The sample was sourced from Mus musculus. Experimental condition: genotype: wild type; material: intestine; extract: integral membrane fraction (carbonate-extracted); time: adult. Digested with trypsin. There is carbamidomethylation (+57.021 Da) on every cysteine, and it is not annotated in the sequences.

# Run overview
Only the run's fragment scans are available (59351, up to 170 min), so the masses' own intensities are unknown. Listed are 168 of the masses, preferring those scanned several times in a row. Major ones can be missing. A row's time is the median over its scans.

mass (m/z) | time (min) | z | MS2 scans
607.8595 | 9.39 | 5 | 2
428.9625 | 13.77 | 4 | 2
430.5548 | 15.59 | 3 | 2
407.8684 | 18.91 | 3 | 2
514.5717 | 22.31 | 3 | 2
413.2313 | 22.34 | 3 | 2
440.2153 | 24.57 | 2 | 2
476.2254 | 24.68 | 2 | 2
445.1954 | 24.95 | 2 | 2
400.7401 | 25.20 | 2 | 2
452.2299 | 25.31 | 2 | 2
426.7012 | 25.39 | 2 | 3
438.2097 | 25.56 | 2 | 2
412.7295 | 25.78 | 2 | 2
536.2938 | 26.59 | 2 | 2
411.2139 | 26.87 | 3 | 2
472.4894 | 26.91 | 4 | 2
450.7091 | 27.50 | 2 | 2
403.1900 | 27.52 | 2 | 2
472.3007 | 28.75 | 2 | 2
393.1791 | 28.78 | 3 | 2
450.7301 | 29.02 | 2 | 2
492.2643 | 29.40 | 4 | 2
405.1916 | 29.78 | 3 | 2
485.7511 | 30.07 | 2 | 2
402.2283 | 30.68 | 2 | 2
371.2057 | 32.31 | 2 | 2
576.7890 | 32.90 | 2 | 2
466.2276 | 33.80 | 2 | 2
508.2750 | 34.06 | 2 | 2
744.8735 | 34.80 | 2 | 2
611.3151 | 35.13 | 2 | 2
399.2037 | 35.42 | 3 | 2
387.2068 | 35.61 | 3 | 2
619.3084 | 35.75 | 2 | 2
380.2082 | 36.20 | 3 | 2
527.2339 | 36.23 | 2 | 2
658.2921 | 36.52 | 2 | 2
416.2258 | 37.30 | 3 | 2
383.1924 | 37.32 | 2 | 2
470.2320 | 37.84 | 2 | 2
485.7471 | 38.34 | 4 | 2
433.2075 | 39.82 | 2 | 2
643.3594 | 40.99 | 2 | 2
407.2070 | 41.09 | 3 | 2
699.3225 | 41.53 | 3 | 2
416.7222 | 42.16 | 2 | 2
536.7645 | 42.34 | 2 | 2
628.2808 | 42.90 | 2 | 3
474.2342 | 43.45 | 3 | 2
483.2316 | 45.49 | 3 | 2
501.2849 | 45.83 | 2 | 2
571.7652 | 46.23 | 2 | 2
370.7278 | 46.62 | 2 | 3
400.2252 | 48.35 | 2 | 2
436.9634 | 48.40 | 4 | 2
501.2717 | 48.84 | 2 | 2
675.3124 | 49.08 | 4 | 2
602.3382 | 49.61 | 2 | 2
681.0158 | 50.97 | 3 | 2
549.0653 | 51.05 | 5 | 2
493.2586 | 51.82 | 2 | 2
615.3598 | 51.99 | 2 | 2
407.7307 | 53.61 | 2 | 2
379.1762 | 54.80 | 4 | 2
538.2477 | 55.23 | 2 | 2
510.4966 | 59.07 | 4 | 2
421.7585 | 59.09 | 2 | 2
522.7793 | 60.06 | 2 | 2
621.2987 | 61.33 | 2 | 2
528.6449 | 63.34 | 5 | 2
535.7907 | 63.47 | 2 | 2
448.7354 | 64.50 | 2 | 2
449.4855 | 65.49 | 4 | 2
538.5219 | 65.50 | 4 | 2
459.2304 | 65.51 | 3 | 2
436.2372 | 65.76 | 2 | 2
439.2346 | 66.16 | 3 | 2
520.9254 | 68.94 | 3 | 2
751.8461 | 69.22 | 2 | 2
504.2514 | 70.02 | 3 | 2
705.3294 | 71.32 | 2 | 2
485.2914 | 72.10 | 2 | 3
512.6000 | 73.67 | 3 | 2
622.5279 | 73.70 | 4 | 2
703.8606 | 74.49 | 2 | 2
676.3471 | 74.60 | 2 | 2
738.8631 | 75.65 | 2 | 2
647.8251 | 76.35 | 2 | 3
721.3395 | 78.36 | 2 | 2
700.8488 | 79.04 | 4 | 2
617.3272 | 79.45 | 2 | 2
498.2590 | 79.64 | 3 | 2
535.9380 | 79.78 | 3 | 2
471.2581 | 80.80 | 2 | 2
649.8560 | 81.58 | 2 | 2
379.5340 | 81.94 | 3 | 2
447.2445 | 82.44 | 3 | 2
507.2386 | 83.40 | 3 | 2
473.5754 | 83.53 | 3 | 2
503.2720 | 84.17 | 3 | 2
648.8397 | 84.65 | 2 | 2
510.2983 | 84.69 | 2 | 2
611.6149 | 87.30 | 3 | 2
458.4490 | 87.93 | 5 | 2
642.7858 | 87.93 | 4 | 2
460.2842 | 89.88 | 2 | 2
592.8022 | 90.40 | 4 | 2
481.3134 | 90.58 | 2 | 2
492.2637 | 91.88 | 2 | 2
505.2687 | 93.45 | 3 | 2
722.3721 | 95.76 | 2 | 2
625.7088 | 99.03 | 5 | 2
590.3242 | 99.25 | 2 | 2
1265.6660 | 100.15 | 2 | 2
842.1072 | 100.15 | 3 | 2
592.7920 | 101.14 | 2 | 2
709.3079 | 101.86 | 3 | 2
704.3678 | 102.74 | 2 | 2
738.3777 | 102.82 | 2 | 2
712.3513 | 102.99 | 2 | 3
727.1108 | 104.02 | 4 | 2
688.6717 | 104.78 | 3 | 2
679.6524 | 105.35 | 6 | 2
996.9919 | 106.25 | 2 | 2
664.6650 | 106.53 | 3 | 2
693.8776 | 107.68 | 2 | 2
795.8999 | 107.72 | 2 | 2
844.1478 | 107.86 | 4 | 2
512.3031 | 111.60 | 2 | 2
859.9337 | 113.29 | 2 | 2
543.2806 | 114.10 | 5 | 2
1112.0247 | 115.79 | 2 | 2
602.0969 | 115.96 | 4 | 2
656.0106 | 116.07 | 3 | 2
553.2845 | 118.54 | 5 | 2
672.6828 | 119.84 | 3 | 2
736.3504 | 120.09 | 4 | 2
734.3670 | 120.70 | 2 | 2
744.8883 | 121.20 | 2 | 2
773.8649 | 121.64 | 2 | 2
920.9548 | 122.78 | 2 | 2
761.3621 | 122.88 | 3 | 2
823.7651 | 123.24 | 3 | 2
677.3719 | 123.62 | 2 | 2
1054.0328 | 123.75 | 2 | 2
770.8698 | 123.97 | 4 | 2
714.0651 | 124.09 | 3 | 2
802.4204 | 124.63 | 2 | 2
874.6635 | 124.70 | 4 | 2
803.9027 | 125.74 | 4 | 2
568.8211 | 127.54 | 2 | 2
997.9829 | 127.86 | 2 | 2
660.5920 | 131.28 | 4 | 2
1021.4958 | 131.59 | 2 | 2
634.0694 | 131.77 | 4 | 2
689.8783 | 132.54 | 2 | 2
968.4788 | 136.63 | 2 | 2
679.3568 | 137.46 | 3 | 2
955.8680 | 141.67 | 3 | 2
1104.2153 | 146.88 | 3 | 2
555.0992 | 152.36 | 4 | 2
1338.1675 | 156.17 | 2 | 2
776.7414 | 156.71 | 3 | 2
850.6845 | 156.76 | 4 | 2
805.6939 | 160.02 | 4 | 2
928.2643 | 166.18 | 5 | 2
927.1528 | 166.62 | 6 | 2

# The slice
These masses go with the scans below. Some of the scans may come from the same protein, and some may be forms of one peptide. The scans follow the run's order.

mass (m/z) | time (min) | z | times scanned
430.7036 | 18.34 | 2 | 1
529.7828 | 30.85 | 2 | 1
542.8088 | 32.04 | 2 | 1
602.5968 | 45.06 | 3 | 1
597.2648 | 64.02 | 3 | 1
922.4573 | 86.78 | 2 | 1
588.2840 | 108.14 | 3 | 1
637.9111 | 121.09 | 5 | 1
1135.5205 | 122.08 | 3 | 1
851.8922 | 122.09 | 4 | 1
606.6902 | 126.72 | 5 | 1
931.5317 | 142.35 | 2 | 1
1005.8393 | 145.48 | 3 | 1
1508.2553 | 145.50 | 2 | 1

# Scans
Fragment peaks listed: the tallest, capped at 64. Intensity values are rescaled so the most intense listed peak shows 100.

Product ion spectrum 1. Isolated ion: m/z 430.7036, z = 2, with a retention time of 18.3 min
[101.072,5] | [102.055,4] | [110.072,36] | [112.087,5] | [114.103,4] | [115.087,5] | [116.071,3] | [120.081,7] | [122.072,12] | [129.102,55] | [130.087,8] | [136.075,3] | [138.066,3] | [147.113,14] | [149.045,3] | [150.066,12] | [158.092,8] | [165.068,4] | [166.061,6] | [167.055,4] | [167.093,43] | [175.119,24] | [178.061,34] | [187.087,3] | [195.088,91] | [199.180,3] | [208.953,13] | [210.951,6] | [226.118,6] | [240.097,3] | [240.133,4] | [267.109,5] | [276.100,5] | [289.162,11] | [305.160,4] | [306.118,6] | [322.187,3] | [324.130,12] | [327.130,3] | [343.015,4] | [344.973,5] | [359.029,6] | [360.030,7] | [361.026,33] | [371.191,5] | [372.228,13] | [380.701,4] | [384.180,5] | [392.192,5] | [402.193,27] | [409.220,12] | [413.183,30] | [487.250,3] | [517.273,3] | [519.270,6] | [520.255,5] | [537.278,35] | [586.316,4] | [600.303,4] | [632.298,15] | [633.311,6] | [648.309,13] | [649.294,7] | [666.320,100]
Ranking: {"GHEQSFR": "firm"}
Source protein: H-2 class I histocompatibility antigen, Q7 alpha chain (H2-Q7, P14429) (or a close relative)
Fragment assignments:
  175.12 y1
  322.19 y2
  409.22 y3
  537.28 y4
  666.32 y5
  402.19 y6^2+
  195.09 b2
  324.13 b3
  158.09 y1-17
  305.16 y2-17
  392.19 y3-17
  519.27 y4-18
  520.26 y4-17
  648.31 y5-18
  649.29 y5-17
  306.12 b3-18
  167.09 a2
  267.11 HE internal
  101.07 imm. Q
  102.06 imm. E
  110.07 imm. H
  112.09 imm. R-17
  120.08 imm. F

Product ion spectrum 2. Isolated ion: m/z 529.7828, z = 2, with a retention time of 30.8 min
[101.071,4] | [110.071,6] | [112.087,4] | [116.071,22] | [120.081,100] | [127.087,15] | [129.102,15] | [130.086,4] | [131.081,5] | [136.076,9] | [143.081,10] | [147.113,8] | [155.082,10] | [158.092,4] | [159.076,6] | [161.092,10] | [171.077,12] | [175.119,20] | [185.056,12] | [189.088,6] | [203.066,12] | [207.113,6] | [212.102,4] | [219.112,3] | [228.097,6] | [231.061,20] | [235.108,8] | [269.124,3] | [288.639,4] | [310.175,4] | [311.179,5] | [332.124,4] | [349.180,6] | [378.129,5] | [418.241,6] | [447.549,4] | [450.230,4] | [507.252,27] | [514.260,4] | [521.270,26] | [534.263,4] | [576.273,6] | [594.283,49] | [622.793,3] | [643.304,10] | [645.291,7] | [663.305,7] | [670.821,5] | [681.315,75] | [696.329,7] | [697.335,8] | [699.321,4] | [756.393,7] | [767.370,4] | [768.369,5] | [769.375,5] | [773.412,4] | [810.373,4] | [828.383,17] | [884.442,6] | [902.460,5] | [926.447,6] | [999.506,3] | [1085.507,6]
Ranking: {"REVEELQR": "good"}
Source protein: Regulator of microtubule dynamics protein 3 (Rmdn3, Q3UJU9)
Fragment assignments:
  175.12 y1
  773.41 y6
  902.46 y7
  514.26 b4
  643.30 b5
  756.39 b6
  884.44 b7
  158.09 y1-17
  269.12 b2-17
  521.27 precursor-17^2+
  101.07 imm. Q
  112.09 imm. R-17
Likely also present: DDFSSGTSSR, charge 2, m/z 529.72; its peaks: b2 231.06, y3 349.18, b3 378.13, y4 450.23, y5 507.25, y6 594.28, y7 681.32, y8 828.38

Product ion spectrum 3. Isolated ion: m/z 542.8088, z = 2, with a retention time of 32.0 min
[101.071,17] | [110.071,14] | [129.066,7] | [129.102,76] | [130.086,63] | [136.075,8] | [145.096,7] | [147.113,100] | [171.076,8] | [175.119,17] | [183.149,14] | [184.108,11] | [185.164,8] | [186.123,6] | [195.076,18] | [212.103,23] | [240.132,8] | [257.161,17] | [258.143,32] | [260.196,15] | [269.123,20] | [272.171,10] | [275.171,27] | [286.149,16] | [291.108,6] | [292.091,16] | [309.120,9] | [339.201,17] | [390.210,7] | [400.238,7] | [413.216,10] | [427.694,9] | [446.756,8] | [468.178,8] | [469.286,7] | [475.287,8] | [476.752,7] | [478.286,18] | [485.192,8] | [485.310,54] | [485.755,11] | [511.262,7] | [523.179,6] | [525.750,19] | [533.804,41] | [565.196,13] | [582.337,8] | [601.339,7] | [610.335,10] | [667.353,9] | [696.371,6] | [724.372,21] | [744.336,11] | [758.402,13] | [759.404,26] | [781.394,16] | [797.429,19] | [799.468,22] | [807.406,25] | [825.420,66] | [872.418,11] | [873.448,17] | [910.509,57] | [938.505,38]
Ranking: {"ERPQVGGTIK": "firm"}
Source protein: Cytochrome b-245 light chain (Cyba, Q61462)
Fragment assignments:
  147.11 y1
  260.20 y2
  475.29 y5
  799.47 y8
  400.24 y8^2+
  478.29 y9^2+
  286.15 b2
  511.26 b4
  610.34 b5
  667.35 b6
  724.37 b7
  825.42 b8
  413.22 b8^2+
  938.51 b9
  129.10 y1-18
  130.09 y1-17
  469.29 y9-18^2+
  269.12 b2-17
  807.41 b8-18
  582.34 a5
  797.43 a8
  910.51 a9
  533.80 precursor-18^2+
  101.07 imm. Q

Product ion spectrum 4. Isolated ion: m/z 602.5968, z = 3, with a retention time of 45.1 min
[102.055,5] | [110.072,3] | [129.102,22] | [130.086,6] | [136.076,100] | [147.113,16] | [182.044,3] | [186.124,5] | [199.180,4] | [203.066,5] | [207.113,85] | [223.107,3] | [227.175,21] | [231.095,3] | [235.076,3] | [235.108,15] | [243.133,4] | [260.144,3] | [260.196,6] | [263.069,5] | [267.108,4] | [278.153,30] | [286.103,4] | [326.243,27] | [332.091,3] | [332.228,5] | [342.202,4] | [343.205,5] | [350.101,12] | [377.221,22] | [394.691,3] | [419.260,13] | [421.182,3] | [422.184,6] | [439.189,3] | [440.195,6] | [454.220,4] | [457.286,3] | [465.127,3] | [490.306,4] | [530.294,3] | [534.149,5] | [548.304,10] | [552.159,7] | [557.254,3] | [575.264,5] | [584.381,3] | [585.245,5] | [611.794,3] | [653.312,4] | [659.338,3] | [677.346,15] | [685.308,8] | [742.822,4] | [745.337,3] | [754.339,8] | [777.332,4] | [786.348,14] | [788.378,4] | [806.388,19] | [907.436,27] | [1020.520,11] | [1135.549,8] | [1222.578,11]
Ranking: {"AYSDM(ox)SDLTEEESGKK": "firm"}
Source protein: Regulator of microtubule dynamics protein 3 (Rmdn3, Q3UJU9)
Fragment assignments:
  147.11 y1
  332.23 y3
  419.26 y4
  548.30 y5
  677.35 y6
  806.39 y7
  907.44 y8
  454.22 y8^2+
  1020.52 y9
  1135.55 y10
  1222.58 y11
  611.79 y11^2+
  685.31 y12^2+
  742.82 y13^2+
  235.11 b2
  129.10 y1-18
  130.09 y1-17
  530.29 y5-18
  659.34 y6-18
  788.38 y7-18
  394.69 y7-18^2+
  653.31 y12-64^2+
  777.33 y14-18^2+
  207.11 a2
  186.12 GK internal
  203.07 SD internal
  231.10 TE internal
  235.08 M(ox)S internal
  263.07 DM(ox) internal
  332.09 SDM(ox)-18 internal
  350.10 SDM(ox) internal
  465.13 DM(ox)SD internal
  102.06 imm. E
  136.08 imm. Y

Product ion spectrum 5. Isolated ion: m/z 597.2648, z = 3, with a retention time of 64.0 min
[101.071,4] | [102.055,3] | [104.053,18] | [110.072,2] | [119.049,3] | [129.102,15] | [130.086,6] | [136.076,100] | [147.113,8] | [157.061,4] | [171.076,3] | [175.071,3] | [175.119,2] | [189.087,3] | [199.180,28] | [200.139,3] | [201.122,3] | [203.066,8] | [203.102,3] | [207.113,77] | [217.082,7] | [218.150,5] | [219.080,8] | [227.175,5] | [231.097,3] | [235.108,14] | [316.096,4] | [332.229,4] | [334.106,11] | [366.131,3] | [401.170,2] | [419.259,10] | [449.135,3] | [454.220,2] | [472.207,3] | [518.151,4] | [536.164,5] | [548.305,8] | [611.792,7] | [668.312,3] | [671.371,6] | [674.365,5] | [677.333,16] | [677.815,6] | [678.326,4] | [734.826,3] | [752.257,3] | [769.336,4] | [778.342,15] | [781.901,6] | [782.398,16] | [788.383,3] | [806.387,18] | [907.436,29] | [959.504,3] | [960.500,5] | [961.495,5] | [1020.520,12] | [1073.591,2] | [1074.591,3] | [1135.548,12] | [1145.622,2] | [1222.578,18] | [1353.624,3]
Against scan 4, this peptide measures about 16.00 Da lighter. The peaks in common include scan 4's y5, y7, y8, y8^2+, y9, y10, y11 and y11^2+. Moved by the same mass, divided by the ion's charge: scan 4's y13^2+ to 734.83.
Ranking: {"AYSDMSDLTEEESGKK": "firm"}
Source protein: Regulator of microtubule dynamics protein 3 (Rmdn3, Q3UJU9)
Fragment assignments:
  147.11 y1
  332.23 y3
  419.26 y4
  548.31 y5
  806.39 y7
  907.44 y8
  454.22 y8^2+
  1020.52 y9
  1135.55 y10
  1222.58 y11
  611.79 y11^2+
  1353.62 y12
  734.83 y13^2+
  778.34 y14^2+
  235.11 b2
  129.10 y1-18
  130.09 y1-17
  788.38 y7-18
  668.31 y12-18^2+
  769.34 y14-18^2+
  752.26 b7-18
  207.11 a2
  175.07 SD-28 internal
  189.09 ES-28 internal
  203.07 SD internal
  203.10 TE-28 internal
  217.08 ES internal
  219.08 MS internal
  231.10 TE internal
  316.10 SDM-18 internal
  334.11 SDM internal
  366.13 YSD internal
  449.14 DMSD internal
  102.06 imm. E
  104.05 imm. M
  136.08 imm. Y

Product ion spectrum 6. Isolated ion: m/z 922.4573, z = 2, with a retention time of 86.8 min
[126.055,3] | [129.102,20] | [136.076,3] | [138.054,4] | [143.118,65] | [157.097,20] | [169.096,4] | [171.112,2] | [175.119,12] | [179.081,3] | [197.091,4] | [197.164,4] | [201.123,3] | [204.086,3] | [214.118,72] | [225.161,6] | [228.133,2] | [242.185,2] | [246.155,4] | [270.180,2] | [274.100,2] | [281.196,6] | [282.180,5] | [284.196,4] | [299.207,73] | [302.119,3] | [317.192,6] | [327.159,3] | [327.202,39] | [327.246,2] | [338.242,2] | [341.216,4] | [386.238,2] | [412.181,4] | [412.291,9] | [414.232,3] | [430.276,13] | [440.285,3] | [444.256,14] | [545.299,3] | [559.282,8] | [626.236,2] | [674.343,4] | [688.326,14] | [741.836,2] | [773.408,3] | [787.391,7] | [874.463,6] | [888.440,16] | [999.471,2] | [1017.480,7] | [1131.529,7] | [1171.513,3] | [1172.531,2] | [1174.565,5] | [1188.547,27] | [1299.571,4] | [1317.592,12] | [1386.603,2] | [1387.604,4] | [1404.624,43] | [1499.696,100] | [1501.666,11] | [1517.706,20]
Ranking: no peptide assigned

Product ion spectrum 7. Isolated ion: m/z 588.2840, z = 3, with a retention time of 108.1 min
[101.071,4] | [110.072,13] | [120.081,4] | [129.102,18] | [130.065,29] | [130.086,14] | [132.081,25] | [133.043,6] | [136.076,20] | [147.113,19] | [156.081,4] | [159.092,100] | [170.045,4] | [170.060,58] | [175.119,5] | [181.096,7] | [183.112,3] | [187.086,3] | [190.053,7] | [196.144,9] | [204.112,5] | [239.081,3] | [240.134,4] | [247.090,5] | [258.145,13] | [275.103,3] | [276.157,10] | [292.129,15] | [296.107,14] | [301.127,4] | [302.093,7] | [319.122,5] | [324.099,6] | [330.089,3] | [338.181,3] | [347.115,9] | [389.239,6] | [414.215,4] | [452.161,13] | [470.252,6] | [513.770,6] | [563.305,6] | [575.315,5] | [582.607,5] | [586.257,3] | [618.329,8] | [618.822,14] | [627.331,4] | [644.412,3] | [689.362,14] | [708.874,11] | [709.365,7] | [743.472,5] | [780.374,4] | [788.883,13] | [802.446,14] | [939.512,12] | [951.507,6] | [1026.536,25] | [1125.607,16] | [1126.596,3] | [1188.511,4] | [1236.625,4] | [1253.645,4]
Ranking: {"WCYQVSHLNWLEK": "firm"}
Source protein: Regulator of microtubule dynamics protein 3 (Rmdn3, Q3UJU9)
Fragment assignments:
  147.11 y1
  276.16 y2
  389.24 y3
  575.32 y4
  689.36 y5
  802.45 y6
  939.51 y7
  470.25 y7^2+
  1026.54 y8
  513.77 y8^2+
  1125.61 y9
  563.31 y9^2+
  1253.65 y10
  627.33 y10^2+
  708.87 y11^2+
  788.88 y12^2+
  347.12 b2
  1188.51 b9
  129.10 y1-18
  130.09 y1-17
  258.15 y2-18
  1236.63 y10-17
  618.33 y10-18^2+
  618.82 y10-17^2+
  780.37 y12-17^2+
  586.26 b9-17^2+
  319.12 a2
  582.61 precursor-17^3+
  292.13 YQ internal
  296.11 CY-28 internal
  301.13 NW internal
  324.10 CY internal
  338.18 SHL internal
  414.22 LNW internal
  452.16 CYQ internal
  101.07 imm. Q
  110.07 imm. H
  133.04 imm. C(cam)
  136.08 imm. Y
  159.09 imm. W

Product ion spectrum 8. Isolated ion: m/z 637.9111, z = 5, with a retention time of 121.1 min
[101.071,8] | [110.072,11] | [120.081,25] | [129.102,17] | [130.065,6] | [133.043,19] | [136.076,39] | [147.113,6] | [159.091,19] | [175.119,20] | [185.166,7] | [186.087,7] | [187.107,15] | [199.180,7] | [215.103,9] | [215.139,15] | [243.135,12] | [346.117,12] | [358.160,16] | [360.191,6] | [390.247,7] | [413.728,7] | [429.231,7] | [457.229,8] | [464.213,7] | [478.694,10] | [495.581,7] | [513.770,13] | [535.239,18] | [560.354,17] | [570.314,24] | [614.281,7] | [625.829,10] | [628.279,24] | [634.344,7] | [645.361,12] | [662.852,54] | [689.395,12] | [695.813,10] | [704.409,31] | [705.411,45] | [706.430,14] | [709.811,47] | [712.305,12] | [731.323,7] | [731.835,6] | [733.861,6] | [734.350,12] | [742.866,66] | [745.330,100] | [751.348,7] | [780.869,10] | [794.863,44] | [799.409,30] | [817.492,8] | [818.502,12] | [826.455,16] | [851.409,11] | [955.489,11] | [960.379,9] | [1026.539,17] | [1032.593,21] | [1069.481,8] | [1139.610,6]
Ranking: {"KGDESAACHLWYAVLCGQLAEHEGISKR": "firm"}
Source protein: Regulator of microtubule dynamics protein 3 (Rmdn3, Q3UJU9)
Fragment assignments:
  175.12 y1
  390.25 y3
  560.35 y5
  689.40 y6
  826.46 y7
  413.73 y7^2+
  955.49 y8
  1026.54 y9
  513.77 y9^2+
  1139.61 y10
  570.31 y10^2+
  634.34 y11^2+
  662.85 y12^2+
  742.87 y13^2+
  495.58 y13^3+
  799.41 y14^2+
  478.69 b9^2+
  1069.48 b10
  535.24 b10^2+
  628.28 b11^2+
  709.81 b12^2+
  745.33 b13^2+
  794.86 b14^2+
  851.41 b15^2+
  625.83 y11-17^2+
  733.86 y13-18^2+
  734.35 y13-17^2+
  186.09 GQ internal
  346.12 CGQ internal
  101.07 imm. Q
  110.07 imm. H
  133.04 imm. C(cam)
  136.08 imm. Y
  159.09 imm. W

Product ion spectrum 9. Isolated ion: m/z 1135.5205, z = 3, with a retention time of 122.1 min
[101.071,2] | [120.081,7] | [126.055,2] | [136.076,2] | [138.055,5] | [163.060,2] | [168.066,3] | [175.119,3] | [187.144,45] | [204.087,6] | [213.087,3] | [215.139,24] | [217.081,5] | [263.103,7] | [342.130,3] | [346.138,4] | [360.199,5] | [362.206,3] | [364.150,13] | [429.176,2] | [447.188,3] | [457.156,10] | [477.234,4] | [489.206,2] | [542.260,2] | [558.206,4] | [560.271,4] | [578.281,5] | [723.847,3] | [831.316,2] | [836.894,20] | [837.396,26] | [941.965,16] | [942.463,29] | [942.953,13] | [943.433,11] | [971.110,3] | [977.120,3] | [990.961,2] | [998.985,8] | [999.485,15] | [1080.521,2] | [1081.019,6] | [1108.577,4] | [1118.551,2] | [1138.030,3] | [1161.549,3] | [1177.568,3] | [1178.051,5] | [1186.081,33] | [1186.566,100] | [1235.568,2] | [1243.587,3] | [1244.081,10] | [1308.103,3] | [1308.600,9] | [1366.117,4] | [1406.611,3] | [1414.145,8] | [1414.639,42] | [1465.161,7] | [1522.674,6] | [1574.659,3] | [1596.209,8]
Ranking: {"TIFDTPDEDPNYNPLPEERPGGFAWGEGQR": "firm"}
Source protein: Derlin-2 (Derl2, Q8BNI4)
Fragment assignments:
  175.12 y1
  360.20 y3
  1161.55 y11
  723.85 y13^2+
  836.89 y15^2+
  941.97 y17^2+
  998.99 y18^2+
  1080.52 y19^2+
  1243.59 y22^2+
  1308.10 y23^2+
  1414.15 y25^2+
  215.14 b2
  362.21 b3
  477.23 b4
  578.28 b5
  560.27 b5-18
  187.14 a2
  342.13 PDE internal
  346.14 FDT-18 internal
  364.15 FDT internal
  457.16 PDED internal
  101.07 imm. Q
  120.08 imm. F
  136.08 imm. Y
  837.40 y15^2+ 13C
  942.46 y17^2+ 13C
  999.49 y18^2+ 13C

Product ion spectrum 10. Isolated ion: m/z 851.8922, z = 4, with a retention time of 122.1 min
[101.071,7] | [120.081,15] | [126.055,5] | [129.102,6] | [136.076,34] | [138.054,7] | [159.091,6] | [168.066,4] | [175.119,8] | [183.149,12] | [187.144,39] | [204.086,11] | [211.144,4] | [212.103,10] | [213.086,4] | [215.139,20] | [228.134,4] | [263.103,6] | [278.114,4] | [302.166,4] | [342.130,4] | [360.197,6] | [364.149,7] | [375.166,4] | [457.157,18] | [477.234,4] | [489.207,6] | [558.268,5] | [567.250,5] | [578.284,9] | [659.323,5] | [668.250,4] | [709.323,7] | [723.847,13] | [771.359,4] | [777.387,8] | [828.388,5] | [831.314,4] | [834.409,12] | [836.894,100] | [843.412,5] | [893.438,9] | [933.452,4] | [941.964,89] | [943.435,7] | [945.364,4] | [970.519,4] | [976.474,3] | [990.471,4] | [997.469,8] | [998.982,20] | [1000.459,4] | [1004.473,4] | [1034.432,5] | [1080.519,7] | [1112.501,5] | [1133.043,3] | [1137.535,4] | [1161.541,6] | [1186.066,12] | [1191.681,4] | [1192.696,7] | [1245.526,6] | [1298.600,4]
The same neutral mass as scan 9, in a different charge state and at about the same time. Recurring here: that scan's y1, y3, y11, y13^2+, y15^2+, y17^2+, y18^2+ and y19^2+.
Ranking: {"TIFDTPDEDPNYNPLPEERPGGFAWGEGQR": "firm"}
Source protein: Derlin-2 (Derl2, Q8BNI4)
Fragment assignments:
  175.12 y1
  360.20 y3
  1161.54 y11
  659.32 y12^2+
  723.85 y13^2+
  836.89 y15^2+
  558.27 y15^3+
  893.44 y16^2+
  941.96 y17^2+
  998.98 y18^2+
  1080.52 y19^2+
  1137.54 y20^2+
  1186.07 y21^2+
  215.14 b2
  477.23 b4
  578.28 b5
  1034.43 b9
  1245.53 b11
  828.39 y15-17^2+
  933.45 y17-17^2+
  990.47 y18-17^2+
  187.14 a2
  183.15 PL-28 internal
  211.14 PL internal
  212.10 PN internal
  213.09 PD internal
  263.10 FD internal
  278.11 NY internal
  342.13 PDE internal
  364.15 FDT internal
  375.17 PNY internal
  457.16 PDED internal
  489.21 PNYN internal
  668.25 PDEDPN internal
  101.07 imm. Q
  120.08 imm. F
  136.08 imm. Y
  159.09 imm. W
Likely also present: QYFIQAHEIQWDYGPIGYDGR, charge 3, m/z 852.74; its peaks: y5 567.25, y7 777.39, y8 834.41, y9 997.47, y10 1112.50

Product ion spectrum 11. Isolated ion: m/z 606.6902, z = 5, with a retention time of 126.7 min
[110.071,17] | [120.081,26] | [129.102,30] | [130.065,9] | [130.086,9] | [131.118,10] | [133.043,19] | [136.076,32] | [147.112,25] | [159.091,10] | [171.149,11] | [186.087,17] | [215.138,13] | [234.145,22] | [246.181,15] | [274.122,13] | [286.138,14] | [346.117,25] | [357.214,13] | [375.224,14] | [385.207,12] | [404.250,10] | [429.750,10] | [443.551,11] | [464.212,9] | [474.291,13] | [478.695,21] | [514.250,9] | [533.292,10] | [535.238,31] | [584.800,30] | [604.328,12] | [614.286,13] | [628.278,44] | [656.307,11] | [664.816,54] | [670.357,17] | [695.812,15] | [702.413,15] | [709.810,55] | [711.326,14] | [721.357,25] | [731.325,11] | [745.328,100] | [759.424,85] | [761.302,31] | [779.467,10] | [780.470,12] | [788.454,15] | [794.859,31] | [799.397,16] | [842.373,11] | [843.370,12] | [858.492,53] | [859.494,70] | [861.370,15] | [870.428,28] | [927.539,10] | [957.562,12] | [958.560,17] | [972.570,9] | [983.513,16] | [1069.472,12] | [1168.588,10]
Against scan 8, this peptide measures about 156.10 Da lighter. Shared peaks include scan 8's b9^2+, b10, b10^2+, b11^2+, b12^2+, b13^2+ and b14^2+. Shifted by that mass: scan 8's y3 to 234.15 (y2 here), y5 to 404.25 (y4 here), y6 to 533.29 (y5 here), y7 to 670.36 (y6 here), y8 to 799.40 (y7 here).
Ranking: {"KGDESAACHLWYAVLCGQLAEHEGISK": "firm"}
Source protein: Regulator of microtubule dynamics protein 3 (Rmdn3, Q3UJU9)
Fragment assignments:
  147.11 y1
  234.15 y2
  404.25 y4
  533.29 y5
  670.36 y6
  799.40 y7
  870.43 y8
  983.51 y9
  1168.59 y11
  584.80 y11^2+
  664.82 y12^2+
  443.55 y12^3+
  721.36 y13^2+
  478.70 b9^2+
  1069.47 b10
  535.24 b10^2+
  628.28 b11^2+
  709.81 b12^2+
  745.33 b13^2+
  794.86 b14^2+
  129.10 y1-18
  130.09 y1-17
  656.31 y12-17^2+
  186.09 GQ internal
  274.12 LC internal
  346.12 CGQ internal
  110.07 imm. H
  133.04 imm. C(cam)
  136.08 imm. Y
  159.09 imm. W
Likely also present: MSINAEDVVVGDLVEVK, charge 3, m/z 606.32; its peaks: y2 246.18, y3 375.22, y4 474.29, y7 759.42, y8 858.49, y9 957.56

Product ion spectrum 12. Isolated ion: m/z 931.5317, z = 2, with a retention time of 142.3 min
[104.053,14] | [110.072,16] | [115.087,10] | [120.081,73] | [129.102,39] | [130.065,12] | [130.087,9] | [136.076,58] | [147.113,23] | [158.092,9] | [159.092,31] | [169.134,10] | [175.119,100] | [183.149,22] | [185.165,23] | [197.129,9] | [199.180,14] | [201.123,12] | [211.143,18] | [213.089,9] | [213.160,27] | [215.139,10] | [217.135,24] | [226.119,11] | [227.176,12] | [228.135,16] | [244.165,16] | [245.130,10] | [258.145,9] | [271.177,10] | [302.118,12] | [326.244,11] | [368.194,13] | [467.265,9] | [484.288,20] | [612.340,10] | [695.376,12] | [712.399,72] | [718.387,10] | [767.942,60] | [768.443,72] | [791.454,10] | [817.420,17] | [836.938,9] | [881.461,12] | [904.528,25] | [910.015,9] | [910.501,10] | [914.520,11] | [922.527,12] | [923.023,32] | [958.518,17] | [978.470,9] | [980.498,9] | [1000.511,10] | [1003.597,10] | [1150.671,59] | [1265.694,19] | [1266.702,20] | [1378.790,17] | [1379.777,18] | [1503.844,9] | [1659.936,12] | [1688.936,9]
Ranking: {"VLDRLDFVLTSLMALR": "firm"}
Source protein: Regulator of microtubule dynamics protein 3 (Rmdn3, Q3UJU9)
Fragment assignments:
  175.12 y1
  791.45 y7
  904.53 y8
  1003.60 y9
  1150.67 y10
  1265.69 y11
  1378.79 y12
  767.94 y13^2+
  213.16 b2
  484.29 b4
  712.40 b6
  158.09 y1-17
  271.18 y2-17
  467.27 b4-17
  695.38 b6-17
  185.17 a2
  922.53 precursor-18^2+
  923.02 precursor-17^2+
  197.13 LT-18 internal
  201.12 SL internal
  215.14 LT internal
  217.14 LM-28 internal
  245.13 LM internal
  104.05 imm. M
  120.08 imm. F
  768.44 y13^2+ 13C
  1266.70 y11 13C

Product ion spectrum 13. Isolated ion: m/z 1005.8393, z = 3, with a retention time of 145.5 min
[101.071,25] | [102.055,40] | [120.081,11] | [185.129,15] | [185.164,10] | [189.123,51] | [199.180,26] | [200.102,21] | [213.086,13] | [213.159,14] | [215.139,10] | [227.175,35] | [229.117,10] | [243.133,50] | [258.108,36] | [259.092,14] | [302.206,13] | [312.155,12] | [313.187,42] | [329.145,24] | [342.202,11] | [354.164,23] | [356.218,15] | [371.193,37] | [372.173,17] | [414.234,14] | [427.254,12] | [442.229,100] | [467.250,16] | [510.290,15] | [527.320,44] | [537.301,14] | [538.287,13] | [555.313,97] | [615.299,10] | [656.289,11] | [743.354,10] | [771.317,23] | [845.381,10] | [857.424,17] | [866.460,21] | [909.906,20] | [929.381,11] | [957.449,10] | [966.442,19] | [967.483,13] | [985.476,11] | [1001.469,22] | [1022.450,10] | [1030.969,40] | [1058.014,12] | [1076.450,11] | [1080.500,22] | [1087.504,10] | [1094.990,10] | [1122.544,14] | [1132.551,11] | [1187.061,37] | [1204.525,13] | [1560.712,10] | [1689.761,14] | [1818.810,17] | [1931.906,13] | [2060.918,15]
Ranking: {"LAQELPDVTNEDSAFQKDLEELEVILG": "good"}
Source protein: Regulator of microtubule dynamics protein 3 (Rmdn3, Q3UJU9)
Fragment assignments:
  189.12 y2
  302.21 y3
  185.13 b2
  313.19 b3
  442.23 b4
  555.31 b5
  866.46 b8
  1001.47 b18^2+
  1058.01 b19^2+
  1122.54 b20^2+
  1187.06 b21^2+
  537.30 b5-18
  538.29 b5-17
  414.23 a4
  527.32 a5
  312.16 PDV internal
  329.15 AQE internal
  342.20 LEV internal
  354.16 LEE-18 internal
  371.19 QEL internal
  372.17 LEE internal
  656.29 PDVTNE internal
  101.07 imm. Q
  102.06 imm. E
  120.08 imm. F

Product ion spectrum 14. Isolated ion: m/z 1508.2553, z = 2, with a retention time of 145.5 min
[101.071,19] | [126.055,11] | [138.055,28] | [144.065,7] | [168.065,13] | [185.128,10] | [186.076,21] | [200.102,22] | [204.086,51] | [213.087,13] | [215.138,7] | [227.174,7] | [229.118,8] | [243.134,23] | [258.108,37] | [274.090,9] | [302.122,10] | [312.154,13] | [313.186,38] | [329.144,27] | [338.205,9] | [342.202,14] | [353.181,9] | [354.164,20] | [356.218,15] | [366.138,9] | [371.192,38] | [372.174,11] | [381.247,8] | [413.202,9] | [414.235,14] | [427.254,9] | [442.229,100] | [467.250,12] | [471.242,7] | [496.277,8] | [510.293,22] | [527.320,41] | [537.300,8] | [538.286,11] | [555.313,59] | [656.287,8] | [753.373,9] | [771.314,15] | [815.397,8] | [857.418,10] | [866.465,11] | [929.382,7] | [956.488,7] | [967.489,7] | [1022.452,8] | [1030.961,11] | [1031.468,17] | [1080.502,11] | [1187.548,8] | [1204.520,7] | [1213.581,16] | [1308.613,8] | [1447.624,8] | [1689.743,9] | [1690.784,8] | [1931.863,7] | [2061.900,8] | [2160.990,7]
Same neutral mass as scan 13, at another charge and at about the same time. Recurring here: that scan's b2, b3, b4, b5 and b8.
Ranking: {"LAQELPDVTNEDSAFQKDLEELEVILG": "tentative"}
Source protein: Regulator of microtubule dynamics protein 3 (Rmdn3, Q3UJU9), if the peptide is right
Fragment assignments:
  185.13 b2
  313.19 b3
  442.23 b4
  555.31 b5
  866.47 b8
  537.30 b5-18
  538.29 b5-17
  414.24 a4
  527.32 a5
  312.15 PDV internal
  329.14 AQE internal
  342.20 LEV internal
  353.18 QEL-18 internal
  354.16 LEE-18 internal
  371.19 QEL internal
  372.17 LEE internal
  413.20 PDVT internal
  471.24 ELEV internal
  656.29 PDVTNE internal
  101.07 imm. Q

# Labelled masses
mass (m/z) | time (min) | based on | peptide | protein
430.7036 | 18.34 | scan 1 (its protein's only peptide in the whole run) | GHEQSFR | H2-Q7 (or a close relative) (rests on one peptide)
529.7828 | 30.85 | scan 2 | REVEELQR | Rmdn3
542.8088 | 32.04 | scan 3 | ERPQVGGTIK | Cyba
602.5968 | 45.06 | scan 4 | AYSDM(ox)SDLTEEESGKK | Rmdn3
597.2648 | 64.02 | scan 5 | AYSDMSDLTEEESGKK | Rmdn3
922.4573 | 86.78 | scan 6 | unknown | -
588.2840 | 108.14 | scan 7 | WCYQVSHLNWLEK | Rmdn3
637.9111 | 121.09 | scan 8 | KGDESAACHLWYAVLCGQLAEHEGISKR | Rmdn3
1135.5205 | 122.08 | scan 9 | TIFDTPDEDPNYNPLPEERPGGFAWGEGQR | Derl2
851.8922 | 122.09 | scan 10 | TIFDTPDEDPNYNPLPEERPGGFAWGEGQR | Derl2
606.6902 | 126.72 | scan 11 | KGDESAACHLWYAVLCGQLAEHEGISK | Rmdn3
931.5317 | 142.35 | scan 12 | VLDRLDFVLTSLMALR | Rmdn3
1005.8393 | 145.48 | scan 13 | LAQELPDVTNEDSAFQKDLEELEVILG | Rmdn3
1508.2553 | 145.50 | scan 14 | LAQELPDVTNEDSAFQKDLEELEVILG (uncertain) | Rmdn3, if the peptide is right

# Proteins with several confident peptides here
- Scans 2, 4, 5, 7, 8, 11, 12 and 13: 7 peptides of Regulator of microtubule dynamics protein 3 (Rmdn3, Q3UJU9). These scans cover residues 90-113, 284-299, 315-342, 373-385 and 444-470 of its 470 residues. Scan 14 may belong here too.